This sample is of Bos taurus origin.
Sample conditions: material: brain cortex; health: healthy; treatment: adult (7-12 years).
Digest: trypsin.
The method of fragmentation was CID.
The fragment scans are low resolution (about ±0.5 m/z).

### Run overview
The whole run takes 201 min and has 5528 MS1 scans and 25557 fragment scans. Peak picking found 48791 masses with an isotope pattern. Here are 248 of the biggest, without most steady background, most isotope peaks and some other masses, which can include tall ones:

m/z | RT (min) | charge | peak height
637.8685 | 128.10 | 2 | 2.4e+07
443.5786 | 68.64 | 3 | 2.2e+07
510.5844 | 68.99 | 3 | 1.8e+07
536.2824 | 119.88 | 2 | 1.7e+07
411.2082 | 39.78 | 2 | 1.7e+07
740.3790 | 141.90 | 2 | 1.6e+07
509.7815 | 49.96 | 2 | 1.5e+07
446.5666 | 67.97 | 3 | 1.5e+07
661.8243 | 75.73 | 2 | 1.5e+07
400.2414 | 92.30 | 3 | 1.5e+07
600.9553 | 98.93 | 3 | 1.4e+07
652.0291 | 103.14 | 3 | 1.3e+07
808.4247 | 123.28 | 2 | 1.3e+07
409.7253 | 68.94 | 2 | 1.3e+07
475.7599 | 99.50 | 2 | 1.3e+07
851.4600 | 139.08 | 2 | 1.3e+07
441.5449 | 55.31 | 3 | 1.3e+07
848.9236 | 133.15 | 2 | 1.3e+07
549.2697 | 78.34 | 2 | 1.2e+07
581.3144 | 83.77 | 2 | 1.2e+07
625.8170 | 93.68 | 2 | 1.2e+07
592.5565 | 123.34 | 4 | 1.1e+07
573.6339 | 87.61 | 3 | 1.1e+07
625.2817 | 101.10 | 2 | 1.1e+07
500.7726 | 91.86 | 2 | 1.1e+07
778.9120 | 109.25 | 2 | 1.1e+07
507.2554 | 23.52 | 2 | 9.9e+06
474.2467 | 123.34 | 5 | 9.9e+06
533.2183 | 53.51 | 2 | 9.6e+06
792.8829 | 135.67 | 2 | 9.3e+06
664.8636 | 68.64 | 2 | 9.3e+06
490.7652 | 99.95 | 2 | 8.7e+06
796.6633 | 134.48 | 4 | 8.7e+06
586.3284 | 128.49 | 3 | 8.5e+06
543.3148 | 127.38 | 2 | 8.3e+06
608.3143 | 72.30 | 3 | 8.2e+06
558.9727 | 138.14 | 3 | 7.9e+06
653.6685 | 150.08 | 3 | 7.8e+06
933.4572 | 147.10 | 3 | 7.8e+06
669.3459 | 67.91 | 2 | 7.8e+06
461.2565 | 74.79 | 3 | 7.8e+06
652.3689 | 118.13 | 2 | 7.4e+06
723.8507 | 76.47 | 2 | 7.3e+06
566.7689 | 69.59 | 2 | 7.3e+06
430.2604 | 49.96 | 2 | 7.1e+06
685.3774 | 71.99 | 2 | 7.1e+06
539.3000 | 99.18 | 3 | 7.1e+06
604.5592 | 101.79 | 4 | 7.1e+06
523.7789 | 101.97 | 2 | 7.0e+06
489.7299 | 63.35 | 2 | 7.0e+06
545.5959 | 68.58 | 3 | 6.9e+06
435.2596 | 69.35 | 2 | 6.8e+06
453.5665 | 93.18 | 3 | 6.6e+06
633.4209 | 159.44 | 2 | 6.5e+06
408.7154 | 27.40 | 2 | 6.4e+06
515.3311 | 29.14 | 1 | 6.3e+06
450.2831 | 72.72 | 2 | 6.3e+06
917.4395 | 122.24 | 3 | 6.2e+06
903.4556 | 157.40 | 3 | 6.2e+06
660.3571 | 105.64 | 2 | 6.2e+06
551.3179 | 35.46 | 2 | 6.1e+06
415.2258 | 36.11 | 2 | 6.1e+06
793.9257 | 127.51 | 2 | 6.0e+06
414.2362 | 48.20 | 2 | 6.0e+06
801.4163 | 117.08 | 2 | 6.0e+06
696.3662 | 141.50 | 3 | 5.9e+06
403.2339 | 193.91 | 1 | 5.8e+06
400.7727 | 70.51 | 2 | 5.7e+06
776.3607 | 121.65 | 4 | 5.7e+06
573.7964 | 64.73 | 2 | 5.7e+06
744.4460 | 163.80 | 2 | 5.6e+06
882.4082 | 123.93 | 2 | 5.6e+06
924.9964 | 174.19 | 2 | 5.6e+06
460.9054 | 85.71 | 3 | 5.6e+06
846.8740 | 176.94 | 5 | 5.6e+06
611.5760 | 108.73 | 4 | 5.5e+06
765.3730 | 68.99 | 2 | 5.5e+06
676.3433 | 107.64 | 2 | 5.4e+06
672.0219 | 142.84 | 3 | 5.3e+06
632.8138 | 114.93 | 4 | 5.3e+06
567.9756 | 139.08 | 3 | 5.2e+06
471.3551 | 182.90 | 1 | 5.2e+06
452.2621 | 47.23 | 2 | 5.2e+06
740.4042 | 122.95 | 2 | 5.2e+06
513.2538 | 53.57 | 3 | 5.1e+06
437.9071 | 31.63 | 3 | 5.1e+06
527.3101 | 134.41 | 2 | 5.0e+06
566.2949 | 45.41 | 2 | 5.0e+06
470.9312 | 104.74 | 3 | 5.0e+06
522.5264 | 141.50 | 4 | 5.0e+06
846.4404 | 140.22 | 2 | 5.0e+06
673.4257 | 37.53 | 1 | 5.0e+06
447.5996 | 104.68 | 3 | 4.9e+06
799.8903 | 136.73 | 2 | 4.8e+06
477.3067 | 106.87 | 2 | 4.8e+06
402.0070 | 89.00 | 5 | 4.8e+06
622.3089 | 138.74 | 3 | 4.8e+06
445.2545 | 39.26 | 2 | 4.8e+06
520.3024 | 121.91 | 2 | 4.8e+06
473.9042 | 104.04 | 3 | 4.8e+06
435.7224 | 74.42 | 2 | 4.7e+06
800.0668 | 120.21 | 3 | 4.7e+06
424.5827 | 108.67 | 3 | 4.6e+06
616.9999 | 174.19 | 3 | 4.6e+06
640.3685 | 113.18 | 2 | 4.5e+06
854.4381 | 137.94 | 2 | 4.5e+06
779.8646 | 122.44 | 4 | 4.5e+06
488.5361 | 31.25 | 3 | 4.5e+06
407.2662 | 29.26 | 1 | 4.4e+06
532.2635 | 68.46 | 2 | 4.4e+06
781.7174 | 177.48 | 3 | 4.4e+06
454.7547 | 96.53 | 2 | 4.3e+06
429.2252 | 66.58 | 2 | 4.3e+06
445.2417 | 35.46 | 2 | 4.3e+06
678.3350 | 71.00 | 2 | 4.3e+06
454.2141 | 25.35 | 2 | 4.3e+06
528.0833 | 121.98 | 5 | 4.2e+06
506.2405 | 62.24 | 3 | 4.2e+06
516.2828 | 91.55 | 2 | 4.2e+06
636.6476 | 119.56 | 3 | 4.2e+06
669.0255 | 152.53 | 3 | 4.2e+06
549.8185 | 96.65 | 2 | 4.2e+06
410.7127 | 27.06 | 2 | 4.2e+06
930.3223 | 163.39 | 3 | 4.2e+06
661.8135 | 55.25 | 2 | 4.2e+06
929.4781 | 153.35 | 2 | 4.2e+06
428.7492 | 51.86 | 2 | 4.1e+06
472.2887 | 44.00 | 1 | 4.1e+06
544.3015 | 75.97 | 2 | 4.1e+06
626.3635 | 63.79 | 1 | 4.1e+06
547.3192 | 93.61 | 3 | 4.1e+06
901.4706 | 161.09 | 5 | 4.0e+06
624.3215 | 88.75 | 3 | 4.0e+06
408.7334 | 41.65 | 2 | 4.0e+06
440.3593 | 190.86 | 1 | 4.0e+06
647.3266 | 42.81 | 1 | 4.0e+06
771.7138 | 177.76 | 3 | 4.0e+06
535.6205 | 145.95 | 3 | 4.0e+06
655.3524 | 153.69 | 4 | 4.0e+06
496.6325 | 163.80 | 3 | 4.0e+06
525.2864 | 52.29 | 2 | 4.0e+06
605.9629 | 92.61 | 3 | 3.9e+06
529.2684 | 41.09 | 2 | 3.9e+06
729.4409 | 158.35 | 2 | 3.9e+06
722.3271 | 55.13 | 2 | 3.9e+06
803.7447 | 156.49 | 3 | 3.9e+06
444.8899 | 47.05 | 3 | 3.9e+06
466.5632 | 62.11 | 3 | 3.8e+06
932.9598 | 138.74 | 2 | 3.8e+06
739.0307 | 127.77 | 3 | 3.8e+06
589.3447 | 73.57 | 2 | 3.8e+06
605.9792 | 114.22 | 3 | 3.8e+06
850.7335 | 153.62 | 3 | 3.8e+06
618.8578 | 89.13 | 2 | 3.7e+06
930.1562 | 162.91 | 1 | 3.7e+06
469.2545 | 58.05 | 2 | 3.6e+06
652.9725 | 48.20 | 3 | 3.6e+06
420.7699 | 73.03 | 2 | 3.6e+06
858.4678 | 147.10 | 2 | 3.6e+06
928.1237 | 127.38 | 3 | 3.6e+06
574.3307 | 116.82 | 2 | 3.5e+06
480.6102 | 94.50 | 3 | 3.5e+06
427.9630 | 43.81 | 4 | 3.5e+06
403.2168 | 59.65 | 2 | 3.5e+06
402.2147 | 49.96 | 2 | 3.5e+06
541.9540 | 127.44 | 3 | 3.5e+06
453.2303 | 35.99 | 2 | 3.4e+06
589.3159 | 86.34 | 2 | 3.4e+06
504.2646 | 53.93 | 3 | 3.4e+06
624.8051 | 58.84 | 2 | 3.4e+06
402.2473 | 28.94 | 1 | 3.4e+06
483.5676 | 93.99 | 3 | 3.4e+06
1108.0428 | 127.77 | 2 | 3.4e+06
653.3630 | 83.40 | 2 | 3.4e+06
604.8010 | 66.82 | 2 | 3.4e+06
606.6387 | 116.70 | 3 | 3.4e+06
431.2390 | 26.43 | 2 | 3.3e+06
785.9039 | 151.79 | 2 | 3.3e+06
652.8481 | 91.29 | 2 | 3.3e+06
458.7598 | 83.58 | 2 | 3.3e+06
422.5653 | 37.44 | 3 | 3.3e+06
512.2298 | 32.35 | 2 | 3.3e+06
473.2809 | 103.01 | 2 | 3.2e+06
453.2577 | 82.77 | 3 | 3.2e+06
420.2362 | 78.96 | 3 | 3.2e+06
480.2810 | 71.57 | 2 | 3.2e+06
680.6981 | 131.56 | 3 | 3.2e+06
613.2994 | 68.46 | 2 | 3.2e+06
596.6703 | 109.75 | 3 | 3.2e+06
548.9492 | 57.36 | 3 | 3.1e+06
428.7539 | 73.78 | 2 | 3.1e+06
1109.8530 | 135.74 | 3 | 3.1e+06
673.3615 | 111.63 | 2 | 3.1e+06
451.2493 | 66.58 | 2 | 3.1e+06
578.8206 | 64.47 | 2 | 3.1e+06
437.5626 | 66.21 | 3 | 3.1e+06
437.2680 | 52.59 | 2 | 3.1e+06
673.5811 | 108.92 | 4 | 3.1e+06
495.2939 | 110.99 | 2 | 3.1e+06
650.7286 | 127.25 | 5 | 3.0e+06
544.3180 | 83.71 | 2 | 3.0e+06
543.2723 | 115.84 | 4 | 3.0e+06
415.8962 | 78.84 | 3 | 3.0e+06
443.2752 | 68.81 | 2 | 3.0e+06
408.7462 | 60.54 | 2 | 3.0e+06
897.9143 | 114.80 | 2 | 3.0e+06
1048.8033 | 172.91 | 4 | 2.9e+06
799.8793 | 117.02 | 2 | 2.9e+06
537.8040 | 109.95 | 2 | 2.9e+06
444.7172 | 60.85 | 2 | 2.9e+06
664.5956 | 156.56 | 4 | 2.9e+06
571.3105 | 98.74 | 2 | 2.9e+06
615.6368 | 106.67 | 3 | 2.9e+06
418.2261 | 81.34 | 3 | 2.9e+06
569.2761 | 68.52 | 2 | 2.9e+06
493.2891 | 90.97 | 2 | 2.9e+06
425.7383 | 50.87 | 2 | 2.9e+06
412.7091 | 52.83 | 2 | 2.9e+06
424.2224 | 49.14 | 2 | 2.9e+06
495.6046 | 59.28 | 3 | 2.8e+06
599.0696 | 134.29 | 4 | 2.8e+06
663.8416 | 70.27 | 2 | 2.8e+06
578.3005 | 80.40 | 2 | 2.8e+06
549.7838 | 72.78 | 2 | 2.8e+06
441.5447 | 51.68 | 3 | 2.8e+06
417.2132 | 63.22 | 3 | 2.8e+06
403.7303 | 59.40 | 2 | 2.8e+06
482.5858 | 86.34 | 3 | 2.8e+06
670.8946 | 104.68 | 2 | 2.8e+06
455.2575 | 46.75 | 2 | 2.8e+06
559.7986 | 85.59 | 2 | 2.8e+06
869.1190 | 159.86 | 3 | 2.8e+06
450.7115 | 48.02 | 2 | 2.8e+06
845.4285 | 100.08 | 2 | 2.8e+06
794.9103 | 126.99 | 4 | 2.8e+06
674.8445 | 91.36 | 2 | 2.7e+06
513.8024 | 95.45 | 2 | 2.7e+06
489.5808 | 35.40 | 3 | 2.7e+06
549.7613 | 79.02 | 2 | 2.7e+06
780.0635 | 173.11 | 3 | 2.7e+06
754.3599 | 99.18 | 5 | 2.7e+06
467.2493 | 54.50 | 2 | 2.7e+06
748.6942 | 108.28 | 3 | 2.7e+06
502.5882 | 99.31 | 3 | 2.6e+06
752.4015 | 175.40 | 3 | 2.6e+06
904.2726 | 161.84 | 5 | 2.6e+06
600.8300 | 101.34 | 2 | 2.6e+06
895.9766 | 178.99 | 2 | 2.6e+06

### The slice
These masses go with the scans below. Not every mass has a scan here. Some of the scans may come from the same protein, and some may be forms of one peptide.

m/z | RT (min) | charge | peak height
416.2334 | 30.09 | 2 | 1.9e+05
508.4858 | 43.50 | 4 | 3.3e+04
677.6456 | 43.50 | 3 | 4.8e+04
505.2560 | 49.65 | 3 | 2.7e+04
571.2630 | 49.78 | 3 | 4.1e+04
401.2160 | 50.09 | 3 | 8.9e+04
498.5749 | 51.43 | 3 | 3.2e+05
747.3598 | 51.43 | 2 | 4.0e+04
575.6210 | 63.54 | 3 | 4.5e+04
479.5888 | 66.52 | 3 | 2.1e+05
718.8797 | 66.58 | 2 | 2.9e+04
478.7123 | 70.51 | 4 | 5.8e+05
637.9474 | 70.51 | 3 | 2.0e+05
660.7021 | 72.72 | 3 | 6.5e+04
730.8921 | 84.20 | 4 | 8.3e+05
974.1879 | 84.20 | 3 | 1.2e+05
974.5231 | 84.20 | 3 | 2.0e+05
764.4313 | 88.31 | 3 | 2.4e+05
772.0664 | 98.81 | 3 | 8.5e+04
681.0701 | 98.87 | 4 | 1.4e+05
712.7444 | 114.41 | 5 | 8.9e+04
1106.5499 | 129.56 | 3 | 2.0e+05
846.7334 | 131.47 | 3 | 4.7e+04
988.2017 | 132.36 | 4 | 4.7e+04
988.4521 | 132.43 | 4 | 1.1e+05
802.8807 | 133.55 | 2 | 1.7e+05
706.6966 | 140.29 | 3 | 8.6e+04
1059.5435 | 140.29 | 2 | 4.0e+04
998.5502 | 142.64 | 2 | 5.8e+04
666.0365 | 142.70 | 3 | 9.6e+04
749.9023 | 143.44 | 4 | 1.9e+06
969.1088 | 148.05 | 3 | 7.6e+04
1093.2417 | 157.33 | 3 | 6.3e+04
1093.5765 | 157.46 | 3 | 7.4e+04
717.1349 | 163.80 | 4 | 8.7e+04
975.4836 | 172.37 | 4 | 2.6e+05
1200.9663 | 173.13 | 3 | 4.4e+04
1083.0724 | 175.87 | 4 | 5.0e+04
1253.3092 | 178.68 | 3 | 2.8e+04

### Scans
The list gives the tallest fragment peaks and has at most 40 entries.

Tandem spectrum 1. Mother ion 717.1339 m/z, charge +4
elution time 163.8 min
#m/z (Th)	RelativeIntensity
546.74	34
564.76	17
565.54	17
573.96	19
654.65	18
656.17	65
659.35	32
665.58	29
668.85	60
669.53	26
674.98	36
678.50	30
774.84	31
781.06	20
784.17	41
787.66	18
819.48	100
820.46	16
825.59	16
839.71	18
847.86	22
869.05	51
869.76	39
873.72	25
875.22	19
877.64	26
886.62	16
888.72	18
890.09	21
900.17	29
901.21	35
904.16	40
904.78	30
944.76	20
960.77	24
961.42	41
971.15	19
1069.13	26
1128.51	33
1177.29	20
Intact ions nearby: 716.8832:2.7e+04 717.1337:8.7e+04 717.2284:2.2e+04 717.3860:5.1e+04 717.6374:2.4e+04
Matched peaks: 546.74 (b14³⁺) | 564.76 (y10²⁺) | 674.98 (b18³⁺) | 784.17 (b13²⁺) | 819.48 (b14²⁺) | 869.05 (b15²⁺) | 900.17 (y8) | 1069.13 (b19²⁺) | 1128.51 (y10)
Interpretation: KQEIIKITEQLIEAVNNGDFEAYAK at M+1, medium, 80% / another sequence or form, very low, 20%
Source protein: Calcium/calmodulin-dependent protein kinase type II subunit beta (CAMK2B, Q3MHJ9), if the peptide is right

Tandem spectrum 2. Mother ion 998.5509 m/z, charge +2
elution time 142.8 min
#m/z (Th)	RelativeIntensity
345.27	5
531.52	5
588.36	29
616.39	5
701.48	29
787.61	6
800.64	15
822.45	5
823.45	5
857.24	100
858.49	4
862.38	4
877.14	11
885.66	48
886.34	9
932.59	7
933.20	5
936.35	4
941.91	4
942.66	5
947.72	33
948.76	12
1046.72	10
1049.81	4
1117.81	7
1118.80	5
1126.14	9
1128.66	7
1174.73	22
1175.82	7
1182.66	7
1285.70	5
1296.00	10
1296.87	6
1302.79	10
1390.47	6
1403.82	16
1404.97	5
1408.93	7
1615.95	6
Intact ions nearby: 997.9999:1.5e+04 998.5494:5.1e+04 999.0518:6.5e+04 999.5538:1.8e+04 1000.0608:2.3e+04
Matched peaks: 345.27 (y3) | 531.52 (y5) | 588.36 (y6) | 701.48 (y7) | 800.64 (y8) | 822.45 (b8) | 857.24 (y17²⁺) | 885.66 (y18²⁺) | 932.59 (b10-H2O) | 933.20 (y19-H2O²⁺) | 947.72 (y9) | 948.76 (y9 13C) | 1046.72 (y10) | 1049.81 (b11) | 1117.81 (y11) | 1118.80 (y11 13C) | 1174.73 (y12) | 1175.82 (y12 13C) | 1285.70 (y13-NH3) | 1302.79 (y13) | 1403.82 (y14) | 1404.97 (y14 13C) | 1408.93 (b14) | 1615.95 (y16)
Interpretation: LLGPPDTQGAVFVLGGEGLR, high, 99%
Source protein: Chronophin (PDXP, Q3ZBF9)

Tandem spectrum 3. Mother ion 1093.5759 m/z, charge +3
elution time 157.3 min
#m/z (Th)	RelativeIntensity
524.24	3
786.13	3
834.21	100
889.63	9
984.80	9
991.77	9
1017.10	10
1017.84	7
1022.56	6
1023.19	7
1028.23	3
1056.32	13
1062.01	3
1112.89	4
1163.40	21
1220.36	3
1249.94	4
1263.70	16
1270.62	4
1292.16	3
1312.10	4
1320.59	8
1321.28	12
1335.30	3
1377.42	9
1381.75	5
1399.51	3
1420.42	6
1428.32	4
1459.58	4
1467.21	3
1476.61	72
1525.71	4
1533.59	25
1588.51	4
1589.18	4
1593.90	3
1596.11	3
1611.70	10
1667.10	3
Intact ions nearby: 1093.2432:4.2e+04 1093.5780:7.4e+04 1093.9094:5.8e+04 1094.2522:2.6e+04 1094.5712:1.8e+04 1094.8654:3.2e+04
Matched peaks: 524.24 (y4) | 786.13 (y14²⁺) | 834.21 (y15²⁺) | 984.80 (y26³⁺) | 991.77 (y17²⁺) | 1017.10 (y27-H2O³⁺) | 1023.19 (y27³⁺) | 1056.32 (y18²⁺ or y28³⁺) | 1163.40 (y20²⁺) | 1220.36 (y21²⁺) | 1321.28 (y23²⁺) | 1428.32 (y25²⁺) | 1459.58 (b26²⁺) | 1476.61 (y26²⁺) | 1533.59 (y27²⁺) | 1593.90 (b14-H2O) | 1611.70 (b14)
Interpretation: IVNPTLDSLTLEWEPPSHPN(+0.98)GILTEYTLK, fairly high, 85% / another sequence or form, very low, 15%
Source protein: Neuronal cell adhesion molecule (NRCAM, A0A3Q1M3L7)

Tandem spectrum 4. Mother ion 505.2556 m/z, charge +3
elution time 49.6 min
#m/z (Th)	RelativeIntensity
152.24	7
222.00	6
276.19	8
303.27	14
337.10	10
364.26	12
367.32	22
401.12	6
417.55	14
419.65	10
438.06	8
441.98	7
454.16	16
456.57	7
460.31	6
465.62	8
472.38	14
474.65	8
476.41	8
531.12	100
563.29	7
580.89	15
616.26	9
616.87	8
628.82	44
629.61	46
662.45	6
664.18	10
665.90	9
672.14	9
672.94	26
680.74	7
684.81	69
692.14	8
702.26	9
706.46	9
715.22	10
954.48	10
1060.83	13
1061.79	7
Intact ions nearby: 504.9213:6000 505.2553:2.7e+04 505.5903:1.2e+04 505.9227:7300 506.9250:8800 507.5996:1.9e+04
Matched peaks: 152.24 (y2²⁺) | 276.19 (b5²⁺) | 303.27 (y2) | 337.10 (b3-H2O) | 367.32 (y6²⁺) | 401.12 (y3-NH3) | 419.65 (y11³⁺) | 454.16 (b4) | 531.12 (y4 or y9²⁺) | 628.82 (y11²⁺) | 684.81 (b12²⁺)
Interpretation: KEPVPDDSDLDRK, high, 99%
Source protein: Cytoplasmic dynein 1 intermediate chain 1 (DYNC1I1, Q29RQ3)

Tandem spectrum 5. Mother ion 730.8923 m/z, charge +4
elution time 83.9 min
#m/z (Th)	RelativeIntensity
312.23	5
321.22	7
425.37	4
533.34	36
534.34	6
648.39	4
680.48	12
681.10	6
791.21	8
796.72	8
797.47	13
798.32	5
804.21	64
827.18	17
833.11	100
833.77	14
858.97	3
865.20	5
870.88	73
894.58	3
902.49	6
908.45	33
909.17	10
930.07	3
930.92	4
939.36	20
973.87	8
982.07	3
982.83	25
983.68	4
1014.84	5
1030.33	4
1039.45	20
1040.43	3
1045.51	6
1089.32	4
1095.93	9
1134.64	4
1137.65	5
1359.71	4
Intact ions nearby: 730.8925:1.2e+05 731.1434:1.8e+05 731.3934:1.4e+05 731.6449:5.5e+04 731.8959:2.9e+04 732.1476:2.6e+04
Matched peaks: 312.23 (b3) | 321.22 (y3) | 425.37 (b4) | 533.34 (y5) | 534.34 (y5 13C) | 648.39 (y6) | 680.48 (y13²⁺) | 804.21 (y22³⁺) | 827.18 (y23-H2O³⁺ or y23-NH3³⁺) | 833.11 (y23³⁺) | 858.97 (y16²⁺) | 870.88 (y24³⁺) | 908.45 (y25³⁺) | 909.17 (y17²⁺) | 1014.84 (y19²⁺) | 1134.64 (y11) | 1359.71 (y13)
Interpretation: TPILSPQRPLTTQQPQSGTLKDPDSSK, fairly high, 90%
Source protein: Synapsin-2 (SYN2, A0AAA9SUQ0)

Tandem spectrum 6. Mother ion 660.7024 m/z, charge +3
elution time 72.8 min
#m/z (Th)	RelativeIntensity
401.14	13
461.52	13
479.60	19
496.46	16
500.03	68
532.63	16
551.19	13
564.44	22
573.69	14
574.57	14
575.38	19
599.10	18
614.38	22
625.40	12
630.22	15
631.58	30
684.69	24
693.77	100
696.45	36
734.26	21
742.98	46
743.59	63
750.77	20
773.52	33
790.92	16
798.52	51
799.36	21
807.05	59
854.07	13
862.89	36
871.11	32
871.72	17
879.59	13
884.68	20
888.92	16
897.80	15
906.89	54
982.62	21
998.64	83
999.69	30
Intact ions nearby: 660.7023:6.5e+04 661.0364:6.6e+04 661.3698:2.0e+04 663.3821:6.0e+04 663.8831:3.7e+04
Matched peaks: 461.52 (y5) | 496.46 (b5) | 500.03 (y10²⁺) | 574.57 (y6) | 614.38 (y12²⁺) | 693.77 (y14²⁺) | 742.98 (y15²⁺) | 773.52 (y8) | 807.05 (y16²⁺) | 871.11 (y17²⁺) | 888.92 (b18²⁺) | 906.89 (y18²⁺) | 982.62 (b10) | 998.64 (y10) | 999.69 (y10 13C)
Interpretation: APAQQVGTTKPQAQLSGLGK, high, 99%
Source protein: Protein piccolo (PCLO, F1N415)

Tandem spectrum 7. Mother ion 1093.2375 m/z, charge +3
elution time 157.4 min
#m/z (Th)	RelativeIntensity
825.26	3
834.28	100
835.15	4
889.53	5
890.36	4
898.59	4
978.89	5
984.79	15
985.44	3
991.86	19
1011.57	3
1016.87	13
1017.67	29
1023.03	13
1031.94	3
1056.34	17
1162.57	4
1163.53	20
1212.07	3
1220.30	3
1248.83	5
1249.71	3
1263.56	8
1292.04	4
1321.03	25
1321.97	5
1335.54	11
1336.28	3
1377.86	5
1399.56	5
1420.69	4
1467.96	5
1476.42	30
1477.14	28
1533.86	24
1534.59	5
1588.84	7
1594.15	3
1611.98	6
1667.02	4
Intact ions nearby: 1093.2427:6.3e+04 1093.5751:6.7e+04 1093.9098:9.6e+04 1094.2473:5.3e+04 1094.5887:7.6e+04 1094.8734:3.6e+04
Against scan 3, this peptide measures about 1.02 Da lighter. Shared peaks include that scan's b14, y15²⁺, y17²⁺, y20²⁺, y23²⁺, y26²⁺ and y26³⁺.
Matched peaks: 834.28 (y15²⁺) | 898.59 (y16²⁺) | 984.79 (y26³⁺) | 991.86 (y17²⁺) | 1016.87 (y27-H2O³⁺) | 1056.34 (y18²⁺) | 1163.53 (y20²⁺) | 1248.83 (y11) | 1249.71 (y11 13C) | 1321.03 (y23²⁺) | 1476.42 (y26²⁺) | 1611.98 (b14) | 1667.02 (y15)
Interpretation: IVNPTLDSLTLEWEPPSHPNGILTEYTLK, fairly high, 90%
Source protein: Neuronal cell adhesion molecule (NRCAM, A0A3Q1M3L7)

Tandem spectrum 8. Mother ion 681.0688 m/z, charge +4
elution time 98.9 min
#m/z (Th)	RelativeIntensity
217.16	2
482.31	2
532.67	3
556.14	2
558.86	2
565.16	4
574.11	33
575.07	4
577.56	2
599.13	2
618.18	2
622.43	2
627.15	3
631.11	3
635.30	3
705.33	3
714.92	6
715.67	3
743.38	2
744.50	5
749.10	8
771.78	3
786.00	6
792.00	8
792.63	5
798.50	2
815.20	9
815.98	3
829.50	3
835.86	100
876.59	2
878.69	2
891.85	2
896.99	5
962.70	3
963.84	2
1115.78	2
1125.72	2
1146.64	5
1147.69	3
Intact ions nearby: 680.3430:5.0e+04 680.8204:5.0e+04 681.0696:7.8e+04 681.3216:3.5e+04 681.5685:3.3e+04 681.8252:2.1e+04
Matched peaks: 217.16 (b2) | 574.11 (y5) | 575.07 (y5 13C) | 577.56 (y11²⁺) | 714.92 (y13²⁺) | 749.10 (y20³⁺) | 792.00 (y21³⁺) | 815.20 (y15²⁺) | 835.86 (y22³⁺) | 878.69 (y23³⁺)
Interpretation: SEMEMAHLYSLC(+57.02)DAAHAQTEVAKK at M+1, low, 40% / SEMEMAHLYSLC(+57.02)DAAHAQ(+0.98)TEVAKK, low, 40% / another sequence or form, very low, 20%
The 1 Da shift has two readings: isotope or deamidation.
Source protein: Mitochondrial import receptor subunit TOM70 (TOMM70, Q08E34), if the peptide is right

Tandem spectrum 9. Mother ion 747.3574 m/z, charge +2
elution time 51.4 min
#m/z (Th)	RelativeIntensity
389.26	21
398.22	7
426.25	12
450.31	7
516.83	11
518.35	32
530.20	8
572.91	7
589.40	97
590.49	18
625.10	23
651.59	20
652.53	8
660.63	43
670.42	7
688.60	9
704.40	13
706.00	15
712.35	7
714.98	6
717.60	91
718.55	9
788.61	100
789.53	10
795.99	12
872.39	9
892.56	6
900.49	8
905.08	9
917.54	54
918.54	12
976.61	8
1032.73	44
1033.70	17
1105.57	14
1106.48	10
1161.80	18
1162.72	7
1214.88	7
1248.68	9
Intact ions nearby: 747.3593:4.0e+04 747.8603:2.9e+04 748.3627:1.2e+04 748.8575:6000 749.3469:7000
Matched peaks: 389.26 (y3) | 450.31 (y8-H2O²⁺) | 516.83 (y9²⁺) | 518.35 (y4) | 589.40 (y5) | 590.49 (y5 13C) | 625.10 (y11²⁺) | 651.59 (y12-H2O²⁺ or b13-H2O²⁺) | 660.63 (y12²⁺ or b13²⁺) | 717.60 (y6) | 718.55 (y6 13C) | 788.61 (y7) | 789.53 (y7 13C) | 900.49 (y8-NH3) | 917.54 (y8) | 918.54 (y8 13C) | 976.61 (b10) | 1032.73 (y9) | 1033.70 (y9 13C) | 1105.57 (b11) | 1106.48 (b11 13C) | 1161.80 (y10) | 1162.72 (y10 13C) | 1248.68 (y11)
Interpretation: SSASEDEAKAETIR, high, 99%
Source protein: Synapsin-2 (SYN2, A0AAA9SUQ0)

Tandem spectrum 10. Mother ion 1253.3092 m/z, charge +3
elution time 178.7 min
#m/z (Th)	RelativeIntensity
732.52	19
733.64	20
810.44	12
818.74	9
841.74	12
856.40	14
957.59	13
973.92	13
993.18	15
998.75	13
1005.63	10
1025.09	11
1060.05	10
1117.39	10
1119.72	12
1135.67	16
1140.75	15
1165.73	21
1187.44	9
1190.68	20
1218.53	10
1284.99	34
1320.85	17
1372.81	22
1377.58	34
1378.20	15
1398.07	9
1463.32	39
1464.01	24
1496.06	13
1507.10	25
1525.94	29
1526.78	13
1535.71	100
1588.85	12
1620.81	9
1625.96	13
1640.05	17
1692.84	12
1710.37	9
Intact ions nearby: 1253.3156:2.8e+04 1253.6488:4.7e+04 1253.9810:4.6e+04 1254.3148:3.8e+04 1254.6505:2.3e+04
Matched peaks: 732.52 (y6) | 1005.63 (b12) | 1025.09 (b22²⁺) | 1117.39 (b24²⁺) | 1140.75 (y10) | 1190.68 (b14) | 1284.99 (y25²⁺) | 1377.58 (y27²⁺) | 1398.07 (y13) | 1463.32 (y29²⁺) | 1507.10 (y30²⁺) | 1525.94 (y15) | 1526.78 (y15 13C) | 1535.71 (y31²⁺) | 1640.05 (y34-H2O²⁺)
Interpretation: MDGASGGLGSGDNAPTTEALFVALGAGVTALSHPLLYVK, fairly high, 90%
Source protein: Mitochondrial carrier homolog 1 (MTCH1, A7YY65)

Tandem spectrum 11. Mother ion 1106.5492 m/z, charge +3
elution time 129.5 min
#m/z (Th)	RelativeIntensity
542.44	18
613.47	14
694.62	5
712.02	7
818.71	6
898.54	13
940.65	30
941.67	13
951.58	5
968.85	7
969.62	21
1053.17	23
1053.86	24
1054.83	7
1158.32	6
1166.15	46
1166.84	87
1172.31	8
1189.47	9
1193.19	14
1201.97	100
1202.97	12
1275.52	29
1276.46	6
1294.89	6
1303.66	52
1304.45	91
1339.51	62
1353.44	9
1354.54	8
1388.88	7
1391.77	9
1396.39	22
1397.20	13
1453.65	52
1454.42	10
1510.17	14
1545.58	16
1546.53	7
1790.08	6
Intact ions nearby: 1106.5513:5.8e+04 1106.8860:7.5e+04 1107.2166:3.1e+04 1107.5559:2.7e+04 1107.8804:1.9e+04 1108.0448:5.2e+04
Matched peaks: 542.44 (y5) | 613.47 (y6) | 818.71 (y16²⁺) | 898.54 (b9-H2O) | 940.65 (y9) | 941.67 (y9 13C) | 1053.17 (y21²⁺) | 1166.15 (y23²⁺) | 1189.47 (b24²⁺) | 1201.97 (y24²⁺) | 1275.52 (y25²⁺) | 1303.66 (y26²⁺ or b26²⁺) | 1339.51 (y27²⁺) | 1353.44 (b27²⁺) | 1388.88 (b28²⁺) | 1453.65 (y29²⁺) | 1510.17 (y30²⁺) | 1545.58 (y31²⁺)
Interpretation: VQALNDAGFAPEPAAVMGHSGEDLPMVAPGNVR, fairly high, 90%
Source protein: Neuronal cell adhesion molecule (NRCAM, A0A3Q1M3L7)

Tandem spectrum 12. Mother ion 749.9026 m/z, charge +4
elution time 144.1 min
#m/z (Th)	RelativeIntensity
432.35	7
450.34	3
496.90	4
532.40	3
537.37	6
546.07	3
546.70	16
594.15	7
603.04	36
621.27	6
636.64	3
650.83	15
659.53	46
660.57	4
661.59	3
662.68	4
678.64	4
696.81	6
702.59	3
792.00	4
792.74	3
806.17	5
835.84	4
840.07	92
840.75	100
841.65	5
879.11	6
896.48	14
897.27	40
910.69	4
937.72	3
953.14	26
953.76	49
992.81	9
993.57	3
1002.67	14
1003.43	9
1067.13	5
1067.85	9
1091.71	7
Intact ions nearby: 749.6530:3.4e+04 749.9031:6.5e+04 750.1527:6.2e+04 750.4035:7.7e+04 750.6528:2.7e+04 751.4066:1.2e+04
Matched peaks: 432.35 (b9²⁺) | 496.90 (b10²⁺) | 532.40 (b5-H2O) | 546.70 (b11²⁺) | 603.04 (b12²⁺) | 659.53 (b13²⁺) | 678.64 (b7) | 806.17 (b16²⁺) | 840.07 (y17²⁺) | 896.48 (y18²⁺) | 953.14 (y19²⁺) | 992.81 (b10) | 1002.67 (y20²⁺) | 1091.71 (b11)
Interpretation: HIADLAGNAEVILPVPAFNVINGGSHAGNK at M+1, fairly high, 90%
Source protein: Alpha-enolase (ENO1, Q9XSJ4)

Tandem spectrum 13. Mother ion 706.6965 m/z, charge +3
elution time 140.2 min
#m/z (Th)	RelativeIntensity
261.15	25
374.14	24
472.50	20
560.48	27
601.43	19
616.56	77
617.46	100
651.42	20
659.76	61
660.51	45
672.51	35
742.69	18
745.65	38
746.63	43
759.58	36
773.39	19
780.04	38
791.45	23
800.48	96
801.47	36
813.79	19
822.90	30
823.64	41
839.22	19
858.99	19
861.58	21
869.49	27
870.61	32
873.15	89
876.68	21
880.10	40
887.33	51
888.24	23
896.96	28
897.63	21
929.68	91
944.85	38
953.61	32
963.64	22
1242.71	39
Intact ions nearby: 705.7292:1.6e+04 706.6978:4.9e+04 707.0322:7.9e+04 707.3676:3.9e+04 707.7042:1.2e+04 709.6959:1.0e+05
Matched peaks: 261.15 (y2) | 374.14 (y3) | 560.48 (y4) | 601.43 (b5) | 616.56 (y10²⁺) | 617.46 (y5) | 659.76 (y11²⁺) | 672.51 (b6) | 742.69 (b13-H2O²⁺) | 745.65 (y6) | 759.58 (y13²⁺) | 780.04 (b14²⁺) | 800.48 (b7) | 801.47 (b7 13C) | 823.64 (y14²⁺) | 869.49 (b8-H2O) | 873.15 (b15²⁺) | 876.68 (y7) | 887.33 (b8) | 888.24 (b8 13C) | 896.96 (y15²⁺) | 929.68 (b16²⁺) | 953.61 (y16²⁺) | 1242.71 (b11)
Interpretation: VLLFQAQSPEEMQGWINK, high, 99%
Source protein: Pleckstrin and Sec7 domain containing 3 (PSD3, A0ABI0NWA2)

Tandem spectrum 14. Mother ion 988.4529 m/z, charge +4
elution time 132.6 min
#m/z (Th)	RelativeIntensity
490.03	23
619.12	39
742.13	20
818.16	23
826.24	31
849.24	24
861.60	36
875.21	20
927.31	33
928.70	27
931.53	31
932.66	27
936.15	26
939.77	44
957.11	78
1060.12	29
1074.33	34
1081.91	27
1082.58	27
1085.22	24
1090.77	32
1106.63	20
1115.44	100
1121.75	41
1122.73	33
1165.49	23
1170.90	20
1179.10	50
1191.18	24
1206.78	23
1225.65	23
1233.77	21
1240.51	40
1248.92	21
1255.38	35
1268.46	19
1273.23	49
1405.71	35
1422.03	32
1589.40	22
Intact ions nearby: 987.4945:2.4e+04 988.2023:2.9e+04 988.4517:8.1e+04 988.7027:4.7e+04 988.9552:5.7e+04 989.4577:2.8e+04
Matched peaks: 619.12 (y10²⁺) | 826.24 (y6 or b7) | 927.31 (y16²⁺) | 936.15 (b8-H2O) | 957.11 (y25³⁺) | 1082.58 (b9) | 1085.22 (y28³⁺) | 1115.44 (y19²⁺ or b19²⁺) | 1170.90 (y20-NH3²⁺ or y20-H2O²⁺) | 1273.23 (y22²⁺) | 1405.71 (b12)
Interpretation: GSMYMQQQQPLLSTQDFNMAADIDPQN(+0.98)ADVYHHR, very low, 15% / GSMYMQQQQPLLSTQDFNMAADIDPQ(+0.98)NADVYHHR, very low, 10% / GSMYMQQQQPLLSTQDFNMAADIDPQNADVYHHR at M+1, very low, 5% / another sequence or form, medium, 70%
Source protein: Mitochondrial import receptor subunit TOM70 (TOMM70, Q08E34), if the peptide is right

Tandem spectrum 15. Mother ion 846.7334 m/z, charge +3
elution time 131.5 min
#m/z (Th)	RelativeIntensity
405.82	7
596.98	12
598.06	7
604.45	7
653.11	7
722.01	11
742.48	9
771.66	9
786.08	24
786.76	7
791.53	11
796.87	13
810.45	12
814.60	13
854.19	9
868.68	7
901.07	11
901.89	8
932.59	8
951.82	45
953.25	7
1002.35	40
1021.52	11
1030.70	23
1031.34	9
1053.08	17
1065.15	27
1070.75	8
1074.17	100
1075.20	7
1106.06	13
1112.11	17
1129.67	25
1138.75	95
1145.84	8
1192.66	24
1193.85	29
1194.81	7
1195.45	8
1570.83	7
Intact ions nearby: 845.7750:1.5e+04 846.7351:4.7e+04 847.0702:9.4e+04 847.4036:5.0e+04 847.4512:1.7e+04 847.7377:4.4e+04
Matched peaks: 405.82 (y6²⁺) | 596.98 (y10²⁺) | 742.48 (y12²⁺) | 786.08 (y13²⁺) | 810.45 (y6) | 901.07 (y15²⁺) | 951.82 (y16²⁺) | 1002.35 (y17²⁺) | 1021.52 (y18-H2O²⁺) | 1030.70 (y18²⁺) | 1065.15 (y19-H2O²⁺) | 1074.17 (y19²⁺) | 1129.67 (y20-H2O²⁺) | 1138.75 (y20²⁺) | 1192.66 (y10) | 1570.83 (y13)
Interpretation: MMESGTTMVSYQPLGDKVNFFR, fairly high, 90%
Source protein: Glutamate decarboxylase 2 (GAD2, F1N6X2)

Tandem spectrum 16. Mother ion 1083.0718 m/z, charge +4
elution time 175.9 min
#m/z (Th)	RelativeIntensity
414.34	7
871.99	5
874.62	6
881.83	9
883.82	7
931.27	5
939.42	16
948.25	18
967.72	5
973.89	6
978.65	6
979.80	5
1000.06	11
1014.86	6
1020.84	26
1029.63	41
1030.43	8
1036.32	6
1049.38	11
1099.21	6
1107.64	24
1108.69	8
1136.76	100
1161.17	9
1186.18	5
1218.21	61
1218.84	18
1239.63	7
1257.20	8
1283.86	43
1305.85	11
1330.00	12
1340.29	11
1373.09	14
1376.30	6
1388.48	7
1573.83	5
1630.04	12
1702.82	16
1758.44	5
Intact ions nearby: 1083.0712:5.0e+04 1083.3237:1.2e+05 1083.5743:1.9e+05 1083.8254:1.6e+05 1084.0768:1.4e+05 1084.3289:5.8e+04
Matched peaks: 414.34 (y4) | 871.99 (y16²⁺) | 948.25 (b17²⁺) | 967.72 (b9) | 1029.63 (b18²⁺) | 1107.64 (b20²⁺) | 1136.76 (y21²⁺) | 1218.21 (y22²⁺) | 1283.86 (y23²⁺) | 1340.29 (y24²⁺) | 1376.30 (b37³⁺) | 1573.83 (y28-H2O²⁺) | 1630.04 (y15)
Interpretation: SAIRDNNPVVVLENELMYGVPFELPSEAQSKDFLIPIGK, fairly high, 90%
Source protein: Pyruvate dehydrogenase E1 component subunit beta, mitochondrial (PDHB, P11966)

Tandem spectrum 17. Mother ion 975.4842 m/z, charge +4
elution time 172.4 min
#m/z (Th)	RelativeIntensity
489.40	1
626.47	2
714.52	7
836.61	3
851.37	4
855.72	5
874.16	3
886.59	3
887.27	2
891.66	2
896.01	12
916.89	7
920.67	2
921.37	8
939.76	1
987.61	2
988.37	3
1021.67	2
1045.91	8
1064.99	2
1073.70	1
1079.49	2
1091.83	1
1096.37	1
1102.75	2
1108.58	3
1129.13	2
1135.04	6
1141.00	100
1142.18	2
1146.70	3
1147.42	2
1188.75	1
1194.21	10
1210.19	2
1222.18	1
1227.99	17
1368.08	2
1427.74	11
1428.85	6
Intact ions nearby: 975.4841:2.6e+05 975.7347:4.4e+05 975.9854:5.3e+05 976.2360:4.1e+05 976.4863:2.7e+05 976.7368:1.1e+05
Matched peaks: 626.47 (y6) | 714.52 (y13²⁺) | 874.16 (y25³⁺) | 886.59 (y17²⁺) | 987.61 (y9) | 1045.91 (y30³⁺) | 1108.58 (y32³⁺) | 1141.00 (y33³⁺) | 1146.70 (y22²⁺) | 1194.21 (y34³⁺) | 1227.99 (y35³⁺ or b24-H2O²⁺) | 1427.74 (y13) | 1428.85 (y13 13C)
Interpretation: SMTC(+57.02)PSTGLTEDILTHIGNVASSVPVEDFTIHGGLSR, high, 99%
Source protein: 2-oxoglutarate dehydrogenase complex component E1 (OGDH, Q148N0)

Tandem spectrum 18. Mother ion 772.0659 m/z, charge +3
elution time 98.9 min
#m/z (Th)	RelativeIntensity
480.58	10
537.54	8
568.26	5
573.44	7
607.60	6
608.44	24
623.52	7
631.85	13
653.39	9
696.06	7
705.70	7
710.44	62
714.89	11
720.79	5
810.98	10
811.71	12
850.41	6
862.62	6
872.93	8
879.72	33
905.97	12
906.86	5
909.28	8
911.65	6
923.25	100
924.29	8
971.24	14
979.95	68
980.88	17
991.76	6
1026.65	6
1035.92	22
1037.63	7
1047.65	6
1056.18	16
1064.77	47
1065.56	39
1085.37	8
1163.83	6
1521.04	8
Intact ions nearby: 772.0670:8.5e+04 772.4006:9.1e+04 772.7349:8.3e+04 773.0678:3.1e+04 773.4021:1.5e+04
Matched peaks: 537.54 (y4) | 573.44 (b11-H2O²⁺) | 608.44 (y5) | 653.39 (y17³⁺) | 696.06 (y12-H2O²⁺) | 710.44 (y19³⁺) | 810.98 (y14²⁺) | 879.72 (y15²⁺) | 909.28 (y8) | 923.25 (y16²⁺) | 979.95 (y17²⁺) | 1035.92 (b10 or y18²⁺) | 1037.63 (y9) | 1064.77 (y19²⁺) | 1163.83 (b11)
Interpretation: SVGLISHVLEQNQEGDAAYRK, high, 99%
Source protein: AU RNA binding methylglutaconyl-CoA hydratase (AUH, A0AAA9S6Z7)

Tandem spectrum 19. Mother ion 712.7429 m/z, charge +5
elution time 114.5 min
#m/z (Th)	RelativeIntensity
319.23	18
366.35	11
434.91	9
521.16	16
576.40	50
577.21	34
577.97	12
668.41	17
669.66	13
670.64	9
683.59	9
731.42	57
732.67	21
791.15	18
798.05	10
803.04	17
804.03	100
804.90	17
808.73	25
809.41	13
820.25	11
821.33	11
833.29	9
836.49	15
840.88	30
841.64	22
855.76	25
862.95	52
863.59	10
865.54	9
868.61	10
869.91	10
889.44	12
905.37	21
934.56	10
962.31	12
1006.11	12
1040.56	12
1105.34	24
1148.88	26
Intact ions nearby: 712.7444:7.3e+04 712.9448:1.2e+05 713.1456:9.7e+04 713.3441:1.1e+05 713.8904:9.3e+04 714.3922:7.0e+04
Matched peaks: 319.23 (y3) | 366.35 (y7²⁺) | 434.91 (y8²⁺) | 521.16 (y5) | 576.40 (y10²⁺) | 683.59 (b12²⁺) | 731.42 (y7) | 732.67 (y19³⁺) | 804.03 (b21³⁺) | 820.25 (b14²⁺ or y14²⁺) | 855.76 (y15²⁺) | 868.61 (y8) | 905.37 (y16²⁺)
Interpretation: LSEAC(+57.02)AHLRDPDC(+57.02)LLVATDRDPWHPLSDGSR, fairly high, 90%
Source protein: Chronophin (PDXP, Q3ZBF9)

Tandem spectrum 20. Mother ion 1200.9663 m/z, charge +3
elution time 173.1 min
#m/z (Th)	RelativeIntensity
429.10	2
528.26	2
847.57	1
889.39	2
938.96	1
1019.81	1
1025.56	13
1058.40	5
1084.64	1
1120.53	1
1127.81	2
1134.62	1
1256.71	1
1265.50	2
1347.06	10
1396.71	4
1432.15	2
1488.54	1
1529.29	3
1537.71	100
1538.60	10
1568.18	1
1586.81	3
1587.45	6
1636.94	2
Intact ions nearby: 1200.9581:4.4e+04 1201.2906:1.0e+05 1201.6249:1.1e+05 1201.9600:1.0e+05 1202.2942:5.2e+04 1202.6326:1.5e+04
Matched peaks: 528.26 (b5) | 1025.56 (y27³⁺) | 1058.40 (y28³⁺) | 1127.81 (y20²⁺) | 1265.50 (y22²⁺) | 1347.06 (y23²⁺) | 1396.71 (y24²⁺) | 1537.71 (y27²⁺)
Interpretation: AEEVVPNAVYQFSQYVC(+57.02)EQTGLKLPQLPAPPK, fairly high, 90%
Source protein: MICOS complex subunit MIC13 (MICOS13, A0AAA9TCD6)

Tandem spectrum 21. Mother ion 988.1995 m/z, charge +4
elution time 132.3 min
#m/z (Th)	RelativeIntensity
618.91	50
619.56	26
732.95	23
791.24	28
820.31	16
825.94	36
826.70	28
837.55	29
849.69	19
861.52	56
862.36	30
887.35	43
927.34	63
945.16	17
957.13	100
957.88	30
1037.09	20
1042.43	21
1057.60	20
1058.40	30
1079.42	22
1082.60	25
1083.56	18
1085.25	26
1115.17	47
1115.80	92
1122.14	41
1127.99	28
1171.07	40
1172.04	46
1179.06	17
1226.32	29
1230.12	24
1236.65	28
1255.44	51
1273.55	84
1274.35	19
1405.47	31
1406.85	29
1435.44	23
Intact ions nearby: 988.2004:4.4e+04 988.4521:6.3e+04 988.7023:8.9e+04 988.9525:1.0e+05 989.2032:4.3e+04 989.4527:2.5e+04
Matched peaks: 618.91 (y10²⁺) | 732.95 (y12²⁺) | 820.31 (y21³⁺) | 861.52 (y15²⁺ or b15²⁺) | 957.13 (y25³⁺) | 1042.43 (y27³⁺) | 1057.60 (y18²⁺) | 1082.60 (b9) | 1083.56 (b9 13C) | 1115.17 (y19²⁺ or b19²⁺) | 1179.06 (y20²⁺) | 1236.65 (y10) | 1273.55 (y22²⁺) | 1405.47 (b12)
Interpretation: GSMYMQQQQPLLSTQDFNMAADIDPQNADVYHHR, fairly high, 90%
Source protein: Mitochondrial import receptor subunit TOM70 (TOMM70, Q08E34)

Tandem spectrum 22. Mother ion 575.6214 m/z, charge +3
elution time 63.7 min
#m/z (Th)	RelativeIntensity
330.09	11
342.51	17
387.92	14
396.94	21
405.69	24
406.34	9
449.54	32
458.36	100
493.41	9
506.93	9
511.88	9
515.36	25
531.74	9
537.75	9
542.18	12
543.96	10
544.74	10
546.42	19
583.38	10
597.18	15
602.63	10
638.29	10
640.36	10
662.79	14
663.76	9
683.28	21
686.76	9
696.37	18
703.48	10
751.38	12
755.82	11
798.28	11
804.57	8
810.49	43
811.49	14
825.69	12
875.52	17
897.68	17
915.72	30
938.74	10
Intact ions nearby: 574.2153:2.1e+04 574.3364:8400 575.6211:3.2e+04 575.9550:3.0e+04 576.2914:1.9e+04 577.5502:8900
Matched peaks: 396.94 (b8-H2O²⁺) | 405.69 (b8²⁺) | 449.54 (y9-H2O²⁺) | 458.36 (y9²⁺) | 511.88 (b10²⁺) | 515.36 (y5 or y10²⁺) | 583.38 (b6) | 696.37 (b7) | 703.48 (y7) | 810.49 (b8) | 811.49 (b8 13C) | 915.72 (y9)
Interpretation: SHSSPSLNPDTSPVTAK, high, 99%
Source protein: Pleckstrin and Sec7 domain containing 3 (PSD3, A0ABI0NWA2)

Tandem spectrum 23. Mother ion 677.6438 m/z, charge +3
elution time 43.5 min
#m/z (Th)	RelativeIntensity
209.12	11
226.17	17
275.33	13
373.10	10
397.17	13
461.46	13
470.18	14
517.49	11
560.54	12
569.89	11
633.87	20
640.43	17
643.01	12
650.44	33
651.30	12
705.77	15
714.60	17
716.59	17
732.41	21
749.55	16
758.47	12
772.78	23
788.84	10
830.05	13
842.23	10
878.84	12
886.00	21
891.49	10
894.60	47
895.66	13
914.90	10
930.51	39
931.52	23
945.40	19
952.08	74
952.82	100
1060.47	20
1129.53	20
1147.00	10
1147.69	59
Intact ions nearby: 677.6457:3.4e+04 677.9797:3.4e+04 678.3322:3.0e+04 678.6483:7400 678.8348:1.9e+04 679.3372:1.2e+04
Matched peaks: 226.17 (b2-H2O) | 275.33 (y3) | 373.10 (b3) | 517.49 (y5) | 650.44 (y13²⁺) | 732.41 (b6) | 772.78 (y15²⁺) | 830.05 (y16²⁺) | 878.84 (b16²⁺) | 894.60 (y17²⁺) | 930.51 (y9) | 931.52 (y9 13C) | 952.08 (y18²⁺)
Interpretation: KDEDDESGPKPNSDLEAGK, high, 99%
Source protein: Sodium channel protein (SCN2A, A0AAA9U2K0)

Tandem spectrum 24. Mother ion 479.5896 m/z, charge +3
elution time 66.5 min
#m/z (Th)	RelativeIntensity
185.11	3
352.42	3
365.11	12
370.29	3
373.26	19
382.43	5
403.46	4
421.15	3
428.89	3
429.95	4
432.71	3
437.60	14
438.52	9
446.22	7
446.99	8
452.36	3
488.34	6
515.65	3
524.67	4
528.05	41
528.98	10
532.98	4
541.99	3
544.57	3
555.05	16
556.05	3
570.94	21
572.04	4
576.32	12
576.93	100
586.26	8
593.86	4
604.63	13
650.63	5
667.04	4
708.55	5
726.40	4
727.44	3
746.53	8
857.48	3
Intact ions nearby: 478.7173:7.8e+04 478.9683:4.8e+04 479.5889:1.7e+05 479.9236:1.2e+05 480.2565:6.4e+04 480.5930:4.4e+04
Matched peaks: 365.11 (y6²⁺) | 373.26 (y3) | 429.95 (y7²⁺) | 488.34 (y4) | 532.98 (b9²⁺) | 555.05 (y9²⁺) | 604.63 (y10²⁺) | 708.55 (b6)
Interpretation: NDVHLEIKDPTR, high, 99%
Source protein: Neuronal cell adhesion molecule (NRCAM, A0A3Q1M3L7)

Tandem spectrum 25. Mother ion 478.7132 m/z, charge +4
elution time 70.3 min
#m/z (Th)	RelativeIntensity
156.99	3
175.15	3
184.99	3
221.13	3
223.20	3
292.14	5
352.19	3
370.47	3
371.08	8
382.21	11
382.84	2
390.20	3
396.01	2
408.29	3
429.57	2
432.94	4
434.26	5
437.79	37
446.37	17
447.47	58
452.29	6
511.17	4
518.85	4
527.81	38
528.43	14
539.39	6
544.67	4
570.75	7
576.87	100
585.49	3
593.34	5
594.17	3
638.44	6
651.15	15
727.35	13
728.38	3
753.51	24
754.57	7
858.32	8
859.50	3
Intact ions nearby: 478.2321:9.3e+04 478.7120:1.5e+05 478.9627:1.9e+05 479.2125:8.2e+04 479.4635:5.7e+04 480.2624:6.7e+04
Matched peaks: 175.15 (y1) | 184.99 (b2) | 382.21 (y7²⁺) | 446.37 (y8²⁺) | 452.29 (b5) | 527.81 (y9²⁺) | 576.87 (y15³⁺) | 593.34 (y10²⁺) | 651.15 (y11²⁺) | 727.35 (b7) | 728.38 (b7 13C) | 858.32 (b8) | 859.50 (b8 13C)
Interpretation: SPPGLC(+57.02)N(+0.98)MYQDGHHAAR, high, 99%
Source protein: Myelin basic protein (MBP, A0ABI0P6E6)

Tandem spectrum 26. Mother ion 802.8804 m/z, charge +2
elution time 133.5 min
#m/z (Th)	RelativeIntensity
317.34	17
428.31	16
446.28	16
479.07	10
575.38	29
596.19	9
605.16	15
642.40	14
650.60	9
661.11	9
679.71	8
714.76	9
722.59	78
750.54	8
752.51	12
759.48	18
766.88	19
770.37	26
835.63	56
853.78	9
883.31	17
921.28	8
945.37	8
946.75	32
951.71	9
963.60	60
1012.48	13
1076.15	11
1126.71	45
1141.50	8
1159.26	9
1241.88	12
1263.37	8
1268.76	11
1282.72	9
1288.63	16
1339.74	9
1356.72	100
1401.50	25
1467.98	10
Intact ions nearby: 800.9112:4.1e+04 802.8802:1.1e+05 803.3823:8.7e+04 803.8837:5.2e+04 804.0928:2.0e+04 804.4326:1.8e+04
Matched peaks: 317.34 (y3) | 428.31 (y4-H2O) | 446.28 (y4) | 479.07 (b4) | 575.38 (y5) | 642.40 (b5) | 722.59 (y6) | 752.51 (b6-H2O) | 770.37 (b6) | 835.63 (y7) | 883.31 (b7) | 945.37 (y8-H2O) | 963.60 (y8) | 1012.48 (b8-H2O) | 1126.71 (y9) | 1141.50 (b9-H2O) | 1241.88 (y10) | 1288.63 (b10) | 1339.74 (y11-NH3) | 1356.72 (y11) | 1401.50 (b11)
Interpretation: FTDDYQLFEELGK, high, 99%
Source protein: a variant or close relative of Calcium/calmodulin-dependent protein kinase type II subunit beta (CAMK2B, Q3MHJ9)

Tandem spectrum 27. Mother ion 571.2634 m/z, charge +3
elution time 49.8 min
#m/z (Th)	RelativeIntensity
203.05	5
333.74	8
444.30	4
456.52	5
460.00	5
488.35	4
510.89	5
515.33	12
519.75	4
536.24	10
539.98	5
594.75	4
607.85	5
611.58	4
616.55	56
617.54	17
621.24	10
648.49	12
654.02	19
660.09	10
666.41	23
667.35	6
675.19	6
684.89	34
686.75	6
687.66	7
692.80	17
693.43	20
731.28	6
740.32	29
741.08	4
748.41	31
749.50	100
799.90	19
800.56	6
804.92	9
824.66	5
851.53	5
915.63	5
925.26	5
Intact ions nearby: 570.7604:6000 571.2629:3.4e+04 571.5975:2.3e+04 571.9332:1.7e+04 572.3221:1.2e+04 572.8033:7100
Matched peaks: 333.74 (y5²⁺) | 444.30 (a5) | 510.89 (y9-H2O²⁺) | 519.75 (y9²⁺) | 621.24 (y11²⁺ or b13²⁺) | 666.41 (y5) | 667.35 (y5 13C) | 684.89 (y13²⁺) | 740.32 (y14-H2O²⁺) | 749.50 (y14²⁺) | 799.90 (y15²⁺)
Interpretation: ITEGASDVDGTPPHC(+57.02)R, fairly high, 90%
Source protein: Ermin (ERMN, Q3ZBR9)

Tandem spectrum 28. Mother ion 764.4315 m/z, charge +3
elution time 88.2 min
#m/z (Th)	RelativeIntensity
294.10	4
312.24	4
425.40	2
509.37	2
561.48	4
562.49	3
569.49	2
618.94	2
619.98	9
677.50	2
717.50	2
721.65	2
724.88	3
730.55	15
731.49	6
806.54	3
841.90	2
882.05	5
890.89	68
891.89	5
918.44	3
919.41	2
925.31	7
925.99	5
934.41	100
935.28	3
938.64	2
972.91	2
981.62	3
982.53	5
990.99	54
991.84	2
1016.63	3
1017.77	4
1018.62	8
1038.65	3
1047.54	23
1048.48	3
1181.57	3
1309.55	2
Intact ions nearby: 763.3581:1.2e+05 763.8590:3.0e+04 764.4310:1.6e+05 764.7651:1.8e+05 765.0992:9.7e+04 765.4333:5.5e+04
Relative to scan 5, the neutral mass is about 629.27 Da lighter. Shared peaks include that scan's b3 and b4. Moved by the same mass: that scan's y13 to 730.55 (y7 here).
Matched peaks: 312.24 (b3) | 425.40 (b4) | 717.50 (b13²⁺) | 730.55 (y7) | 731.49 (y7 13C) | 890.89 (y16²⁺) | 934.41 (y17²⁺) | 981.62 (y18-H2O²⁺) | 990.99 (y18²⁺) | 1016.63 (b19²⁺) | 1047.54 (y19²⁺)
Interpretation: TPILSPQRPLTTQQPQSGTLK, fairly high, 90%
Source protein: Synapsin-2 (SYN2, A0AAA9SUQ0)

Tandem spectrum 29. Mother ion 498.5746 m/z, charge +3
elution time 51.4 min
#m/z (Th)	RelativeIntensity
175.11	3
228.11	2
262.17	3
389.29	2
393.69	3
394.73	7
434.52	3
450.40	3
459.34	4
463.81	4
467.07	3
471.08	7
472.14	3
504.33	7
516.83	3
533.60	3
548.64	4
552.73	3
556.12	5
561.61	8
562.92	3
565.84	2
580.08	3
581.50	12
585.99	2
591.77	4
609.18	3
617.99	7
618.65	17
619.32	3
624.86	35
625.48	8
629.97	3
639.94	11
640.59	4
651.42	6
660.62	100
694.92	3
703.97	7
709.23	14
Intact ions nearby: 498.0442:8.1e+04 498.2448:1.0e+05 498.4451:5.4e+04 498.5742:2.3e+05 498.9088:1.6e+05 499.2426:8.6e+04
Matched peaks: 228.11 (b3-H2O) | 394.73 (y7²⁺) | 459.34 (y8²⁺) | 516.83 (y9²⁺) | 581.50 (y10²⁺) | 624.86 (y11²⁺) | 660.62 (y12²⁺ or b13²⁺) | 703.97 (y13²⁺)
Interpretation: SSASEDEAKAETIR, high, 99%
Source protein: Synapsin-2 (SYN2, A0AAA9SUQ0)

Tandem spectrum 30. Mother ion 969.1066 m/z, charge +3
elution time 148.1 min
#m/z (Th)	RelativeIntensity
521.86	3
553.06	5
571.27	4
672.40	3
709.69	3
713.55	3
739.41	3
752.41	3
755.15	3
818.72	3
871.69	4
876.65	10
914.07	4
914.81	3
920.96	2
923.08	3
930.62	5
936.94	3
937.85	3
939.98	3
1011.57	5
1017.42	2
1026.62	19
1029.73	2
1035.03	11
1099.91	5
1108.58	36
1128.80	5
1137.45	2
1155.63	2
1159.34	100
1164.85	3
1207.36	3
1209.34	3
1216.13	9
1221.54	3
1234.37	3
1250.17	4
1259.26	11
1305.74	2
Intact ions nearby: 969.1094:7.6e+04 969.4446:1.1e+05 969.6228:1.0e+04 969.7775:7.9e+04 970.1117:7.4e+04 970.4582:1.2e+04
Matched peaks: 521.86 (y8²⁺) | 571.27 (b5-H2O) | 672.40 (b6-H2O) | 752.41 (y13²⁺) | 914.07 (y15²⁺) | 1035.03 (y17²⁺) | 1108.58 (y18²⁺) | 1155.63 (y9) | 1159.34 (y19²⁺) | 1221.54 (b10-H2O) | 1259.26 (y21²⁺ or b21²⁺)
Interpretation: EMQSLTFQNC(+57.02)YSGGFLSHWDQLTR, fairly high, 90%
Source protein: Enoyl-CoA hydratase, mitochondrial (ECHS1, Q58DM8)

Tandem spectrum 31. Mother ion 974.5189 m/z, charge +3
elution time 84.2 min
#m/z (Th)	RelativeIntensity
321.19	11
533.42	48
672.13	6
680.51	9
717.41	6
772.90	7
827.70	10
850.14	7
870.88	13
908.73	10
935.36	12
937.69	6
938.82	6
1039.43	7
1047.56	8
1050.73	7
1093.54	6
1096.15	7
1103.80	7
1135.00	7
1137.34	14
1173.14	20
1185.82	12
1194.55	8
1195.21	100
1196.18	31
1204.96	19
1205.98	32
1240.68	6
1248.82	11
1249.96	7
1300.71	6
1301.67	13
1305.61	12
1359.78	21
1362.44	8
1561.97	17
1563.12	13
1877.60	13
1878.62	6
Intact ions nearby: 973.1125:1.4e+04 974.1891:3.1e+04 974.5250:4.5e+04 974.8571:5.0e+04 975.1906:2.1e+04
Matched peaks: 321.19 (y3) | 533.42 (y5) | 680.51 (y13²⁺) | 717.41 (b13²⁺) | 850.14 (y16-H2O²⁺) | 870.88 (y24³⁺) | 937.69 (b17²⁺) | 1047.56 (y10) | 1103.80 (b10) | 1137.34 (b21²⁺) | 1185.82 (b22-H2O²⁺) | 1194.55 (b22²⁺) | 1204.96 (b11 or y22²⁺) | 1248.82 (y23²⁺) | 1300.71 (b24²⁺) | 1305.61 (y24²⁺ or b12) | 1359.78 (y13) | 1561.97 (b14) | 1563.12 (b14 13C)
Interpretation: TPILSPQRPLTTQQPQSGTLKDPDSSK at M+1, low, 55% / TPILSPQRPLTTQQ(+0.98)PQSGTLKDPDSSK, very low, 20% / TPILSPQRPLTTQ(+0.98)QPQSGTLKDPDSSK, very low, 5% / another sequence or form, very low, 20%
Source protein: Synapsin-2 (SYN2, A0AAA9SUQ0)

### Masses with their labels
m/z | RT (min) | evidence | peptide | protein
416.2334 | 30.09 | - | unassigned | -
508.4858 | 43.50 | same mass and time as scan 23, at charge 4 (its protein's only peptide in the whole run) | KDEDDESGPKPNSDLEAGK | SCN2A (rests on one peptide)
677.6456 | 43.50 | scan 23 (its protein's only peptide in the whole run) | KDEDDESGPKPNSDLEAGK | SCN2A (rests on one peptide)
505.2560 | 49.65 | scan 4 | KEPVPDDSDLDRK | DYNC1I1
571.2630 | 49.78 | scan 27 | ITEGASDVDGTPPHC(+57.02)R | ERMN
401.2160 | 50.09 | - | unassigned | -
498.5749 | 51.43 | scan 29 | SSASEDEAKAETIR | SYN2
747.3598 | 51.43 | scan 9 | SSASEDEAKAETIR | SYN2
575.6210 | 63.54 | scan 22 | SHSSPSLNPDTSPVTAK | PSD3
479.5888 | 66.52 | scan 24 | NDVHLEIKDPTR | NRCAM
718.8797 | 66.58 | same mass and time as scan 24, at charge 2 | NDVHLEIKDPTR | NRCAM
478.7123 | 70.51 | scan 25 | SPPGLC(+57.02)N(+0.98)MYQDGHHAAR | MBP
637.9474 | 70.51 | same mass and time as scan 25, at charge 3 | SPPGLC(+57.02)N(+0.98)MYQDGHHAAR | MBP
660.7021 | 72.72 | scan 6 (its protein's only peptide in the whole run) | APAQQVGTTKPQAQLSGLGK | PCLO (rests on one peptide)
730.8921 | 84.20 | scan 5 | TPILSPQRPLTTQQPQSGTLKDPDSSK | SYN2
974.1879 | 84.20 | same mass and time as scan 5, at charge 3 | TPILSPQRPLTTQQPQSGTLKDPDSSK | SYN2
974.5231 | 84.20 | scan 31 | TPILSPQRPLTTQQPQSGTLKDPDSSK at M+1 (modification uncertain) | SYN2
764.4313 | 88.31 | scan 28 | TPILSPQRPLTTQQPQSGTLK | SYN2
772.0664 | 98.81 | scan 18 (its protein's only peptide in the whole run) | SVGLISHVLEQNQEGDAAYRK | AUH (rests on one peptide)
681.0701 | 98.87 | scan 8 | SEMEMAHLYSLC(+57.02)DAAHAQTEVAKK at M+1 (only a guess) | TOMM70, if the peptide is right
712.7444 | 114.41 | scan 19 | LSEAC(+57.02)AHLRDPDC(+57.02)LLVATDRDPWHPLSDGSR | PDXP
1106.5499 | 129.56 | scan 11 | VQALNDAGFAPEPAAVMGHSGEDLPMVAPGNVR | NRCAM
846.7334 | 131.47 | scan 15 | MMESGTTMVSYQPLGDKVNFFR | GAD2
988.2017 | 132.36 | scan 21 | GSMYMQQQQPLLSTQDFNMAADIDPQNADVYHHR | TOMM70
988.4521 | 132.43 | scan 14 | GSMYMQQQQPLLSTQDFNMAADIDPQN(+0.98)ADVYHHR (only a guess) | TOMM70, if the peptide is right
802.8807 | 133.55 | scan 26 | FTDDYQLFEELGK | a variant or close relative of CAMK2B
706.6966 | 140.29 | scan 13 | VLLFQAQSPEEMQGWINK | PSD3
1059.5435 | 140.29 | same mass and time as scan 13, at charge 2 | VLLFQAQSPEEMQGWINK | PSD3
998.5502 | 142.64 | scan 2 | LLGPPDTQGAVFVLGGEGLR | PDXP
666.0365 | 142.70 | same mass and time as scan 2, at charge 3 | LLGPPDTQGAVFVLGGEGLR | PDXP
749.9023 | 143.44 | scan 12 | HIADLAGNAEVILPVPAFNVINGGSHAGNK at M+1 | ENO1
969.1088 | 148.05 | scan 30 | EMQSLTFQNC(+57.02)YSGGFLSHWDQLTR | ECHS1
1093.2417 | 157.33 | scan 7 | IVNPTLDSLTLEWEPPSHPNGILTEYTLK | NRCAM
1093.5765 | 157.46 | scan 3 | IVNPTLDSLTLEWEPPSHPN(+0.98)GILTEYTLK | NRCAM
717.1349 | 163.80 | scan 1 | KQEIIKITEQLIEAVNNGDFEAYAK at M+1 (uncertain) | CAMK2B, if the peptide is right
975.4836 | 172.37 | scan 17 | SMTC(+57.02)PSTGLTEDILTHIGNVASSVPVEDFTIHGGLSR | OGDH
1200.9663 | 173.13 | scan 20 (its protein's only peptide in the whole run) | AEEVVPNAVYQFSQYVC(+57.02)EQTGLKLPQLPAPPK | MICOS13 (rests on one peptide)
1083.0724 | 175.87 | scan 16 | SAIRDNNPVVVLENELMYGVPFELPSEAQSKDFLIPIGK | PDHB
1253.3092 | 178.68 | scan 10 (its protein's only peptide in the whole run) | MDGASGGLGSGDNAPTTEALFVALGAGVTALSHPLLYVK | MTCH1 (rests on one peptide)

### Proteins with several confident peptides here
- Scans 2 and 19: 2 peptides of Chronophin (PDXP, Q3ZBF9). These scans cover residues 100-119 and 159-189 of its 296 residues.
- Scans 3, 7, 11 and 24: 3 peptides of Neuronal cell adhesion molecule (NRCAM, A0A3Q1M3L7). These scans cover residues 530-541, 805-837 and 944-972 of its 1195 residues.
- Scans 5, 9, 28, 29 and 31: 3 peptides of Synapsin-2 (SYN2, A0AAA9SUQ0). These scans cover residues 424-450 and 562-575 of its 587 residues.
- Scans 13 and 22: 2 peptides of Pleckstrin and Sec7 domain containing 3 (PSD3, A0ABI0NWA2). These scans cover residues 203-220 and 337-353 of its 376 residues.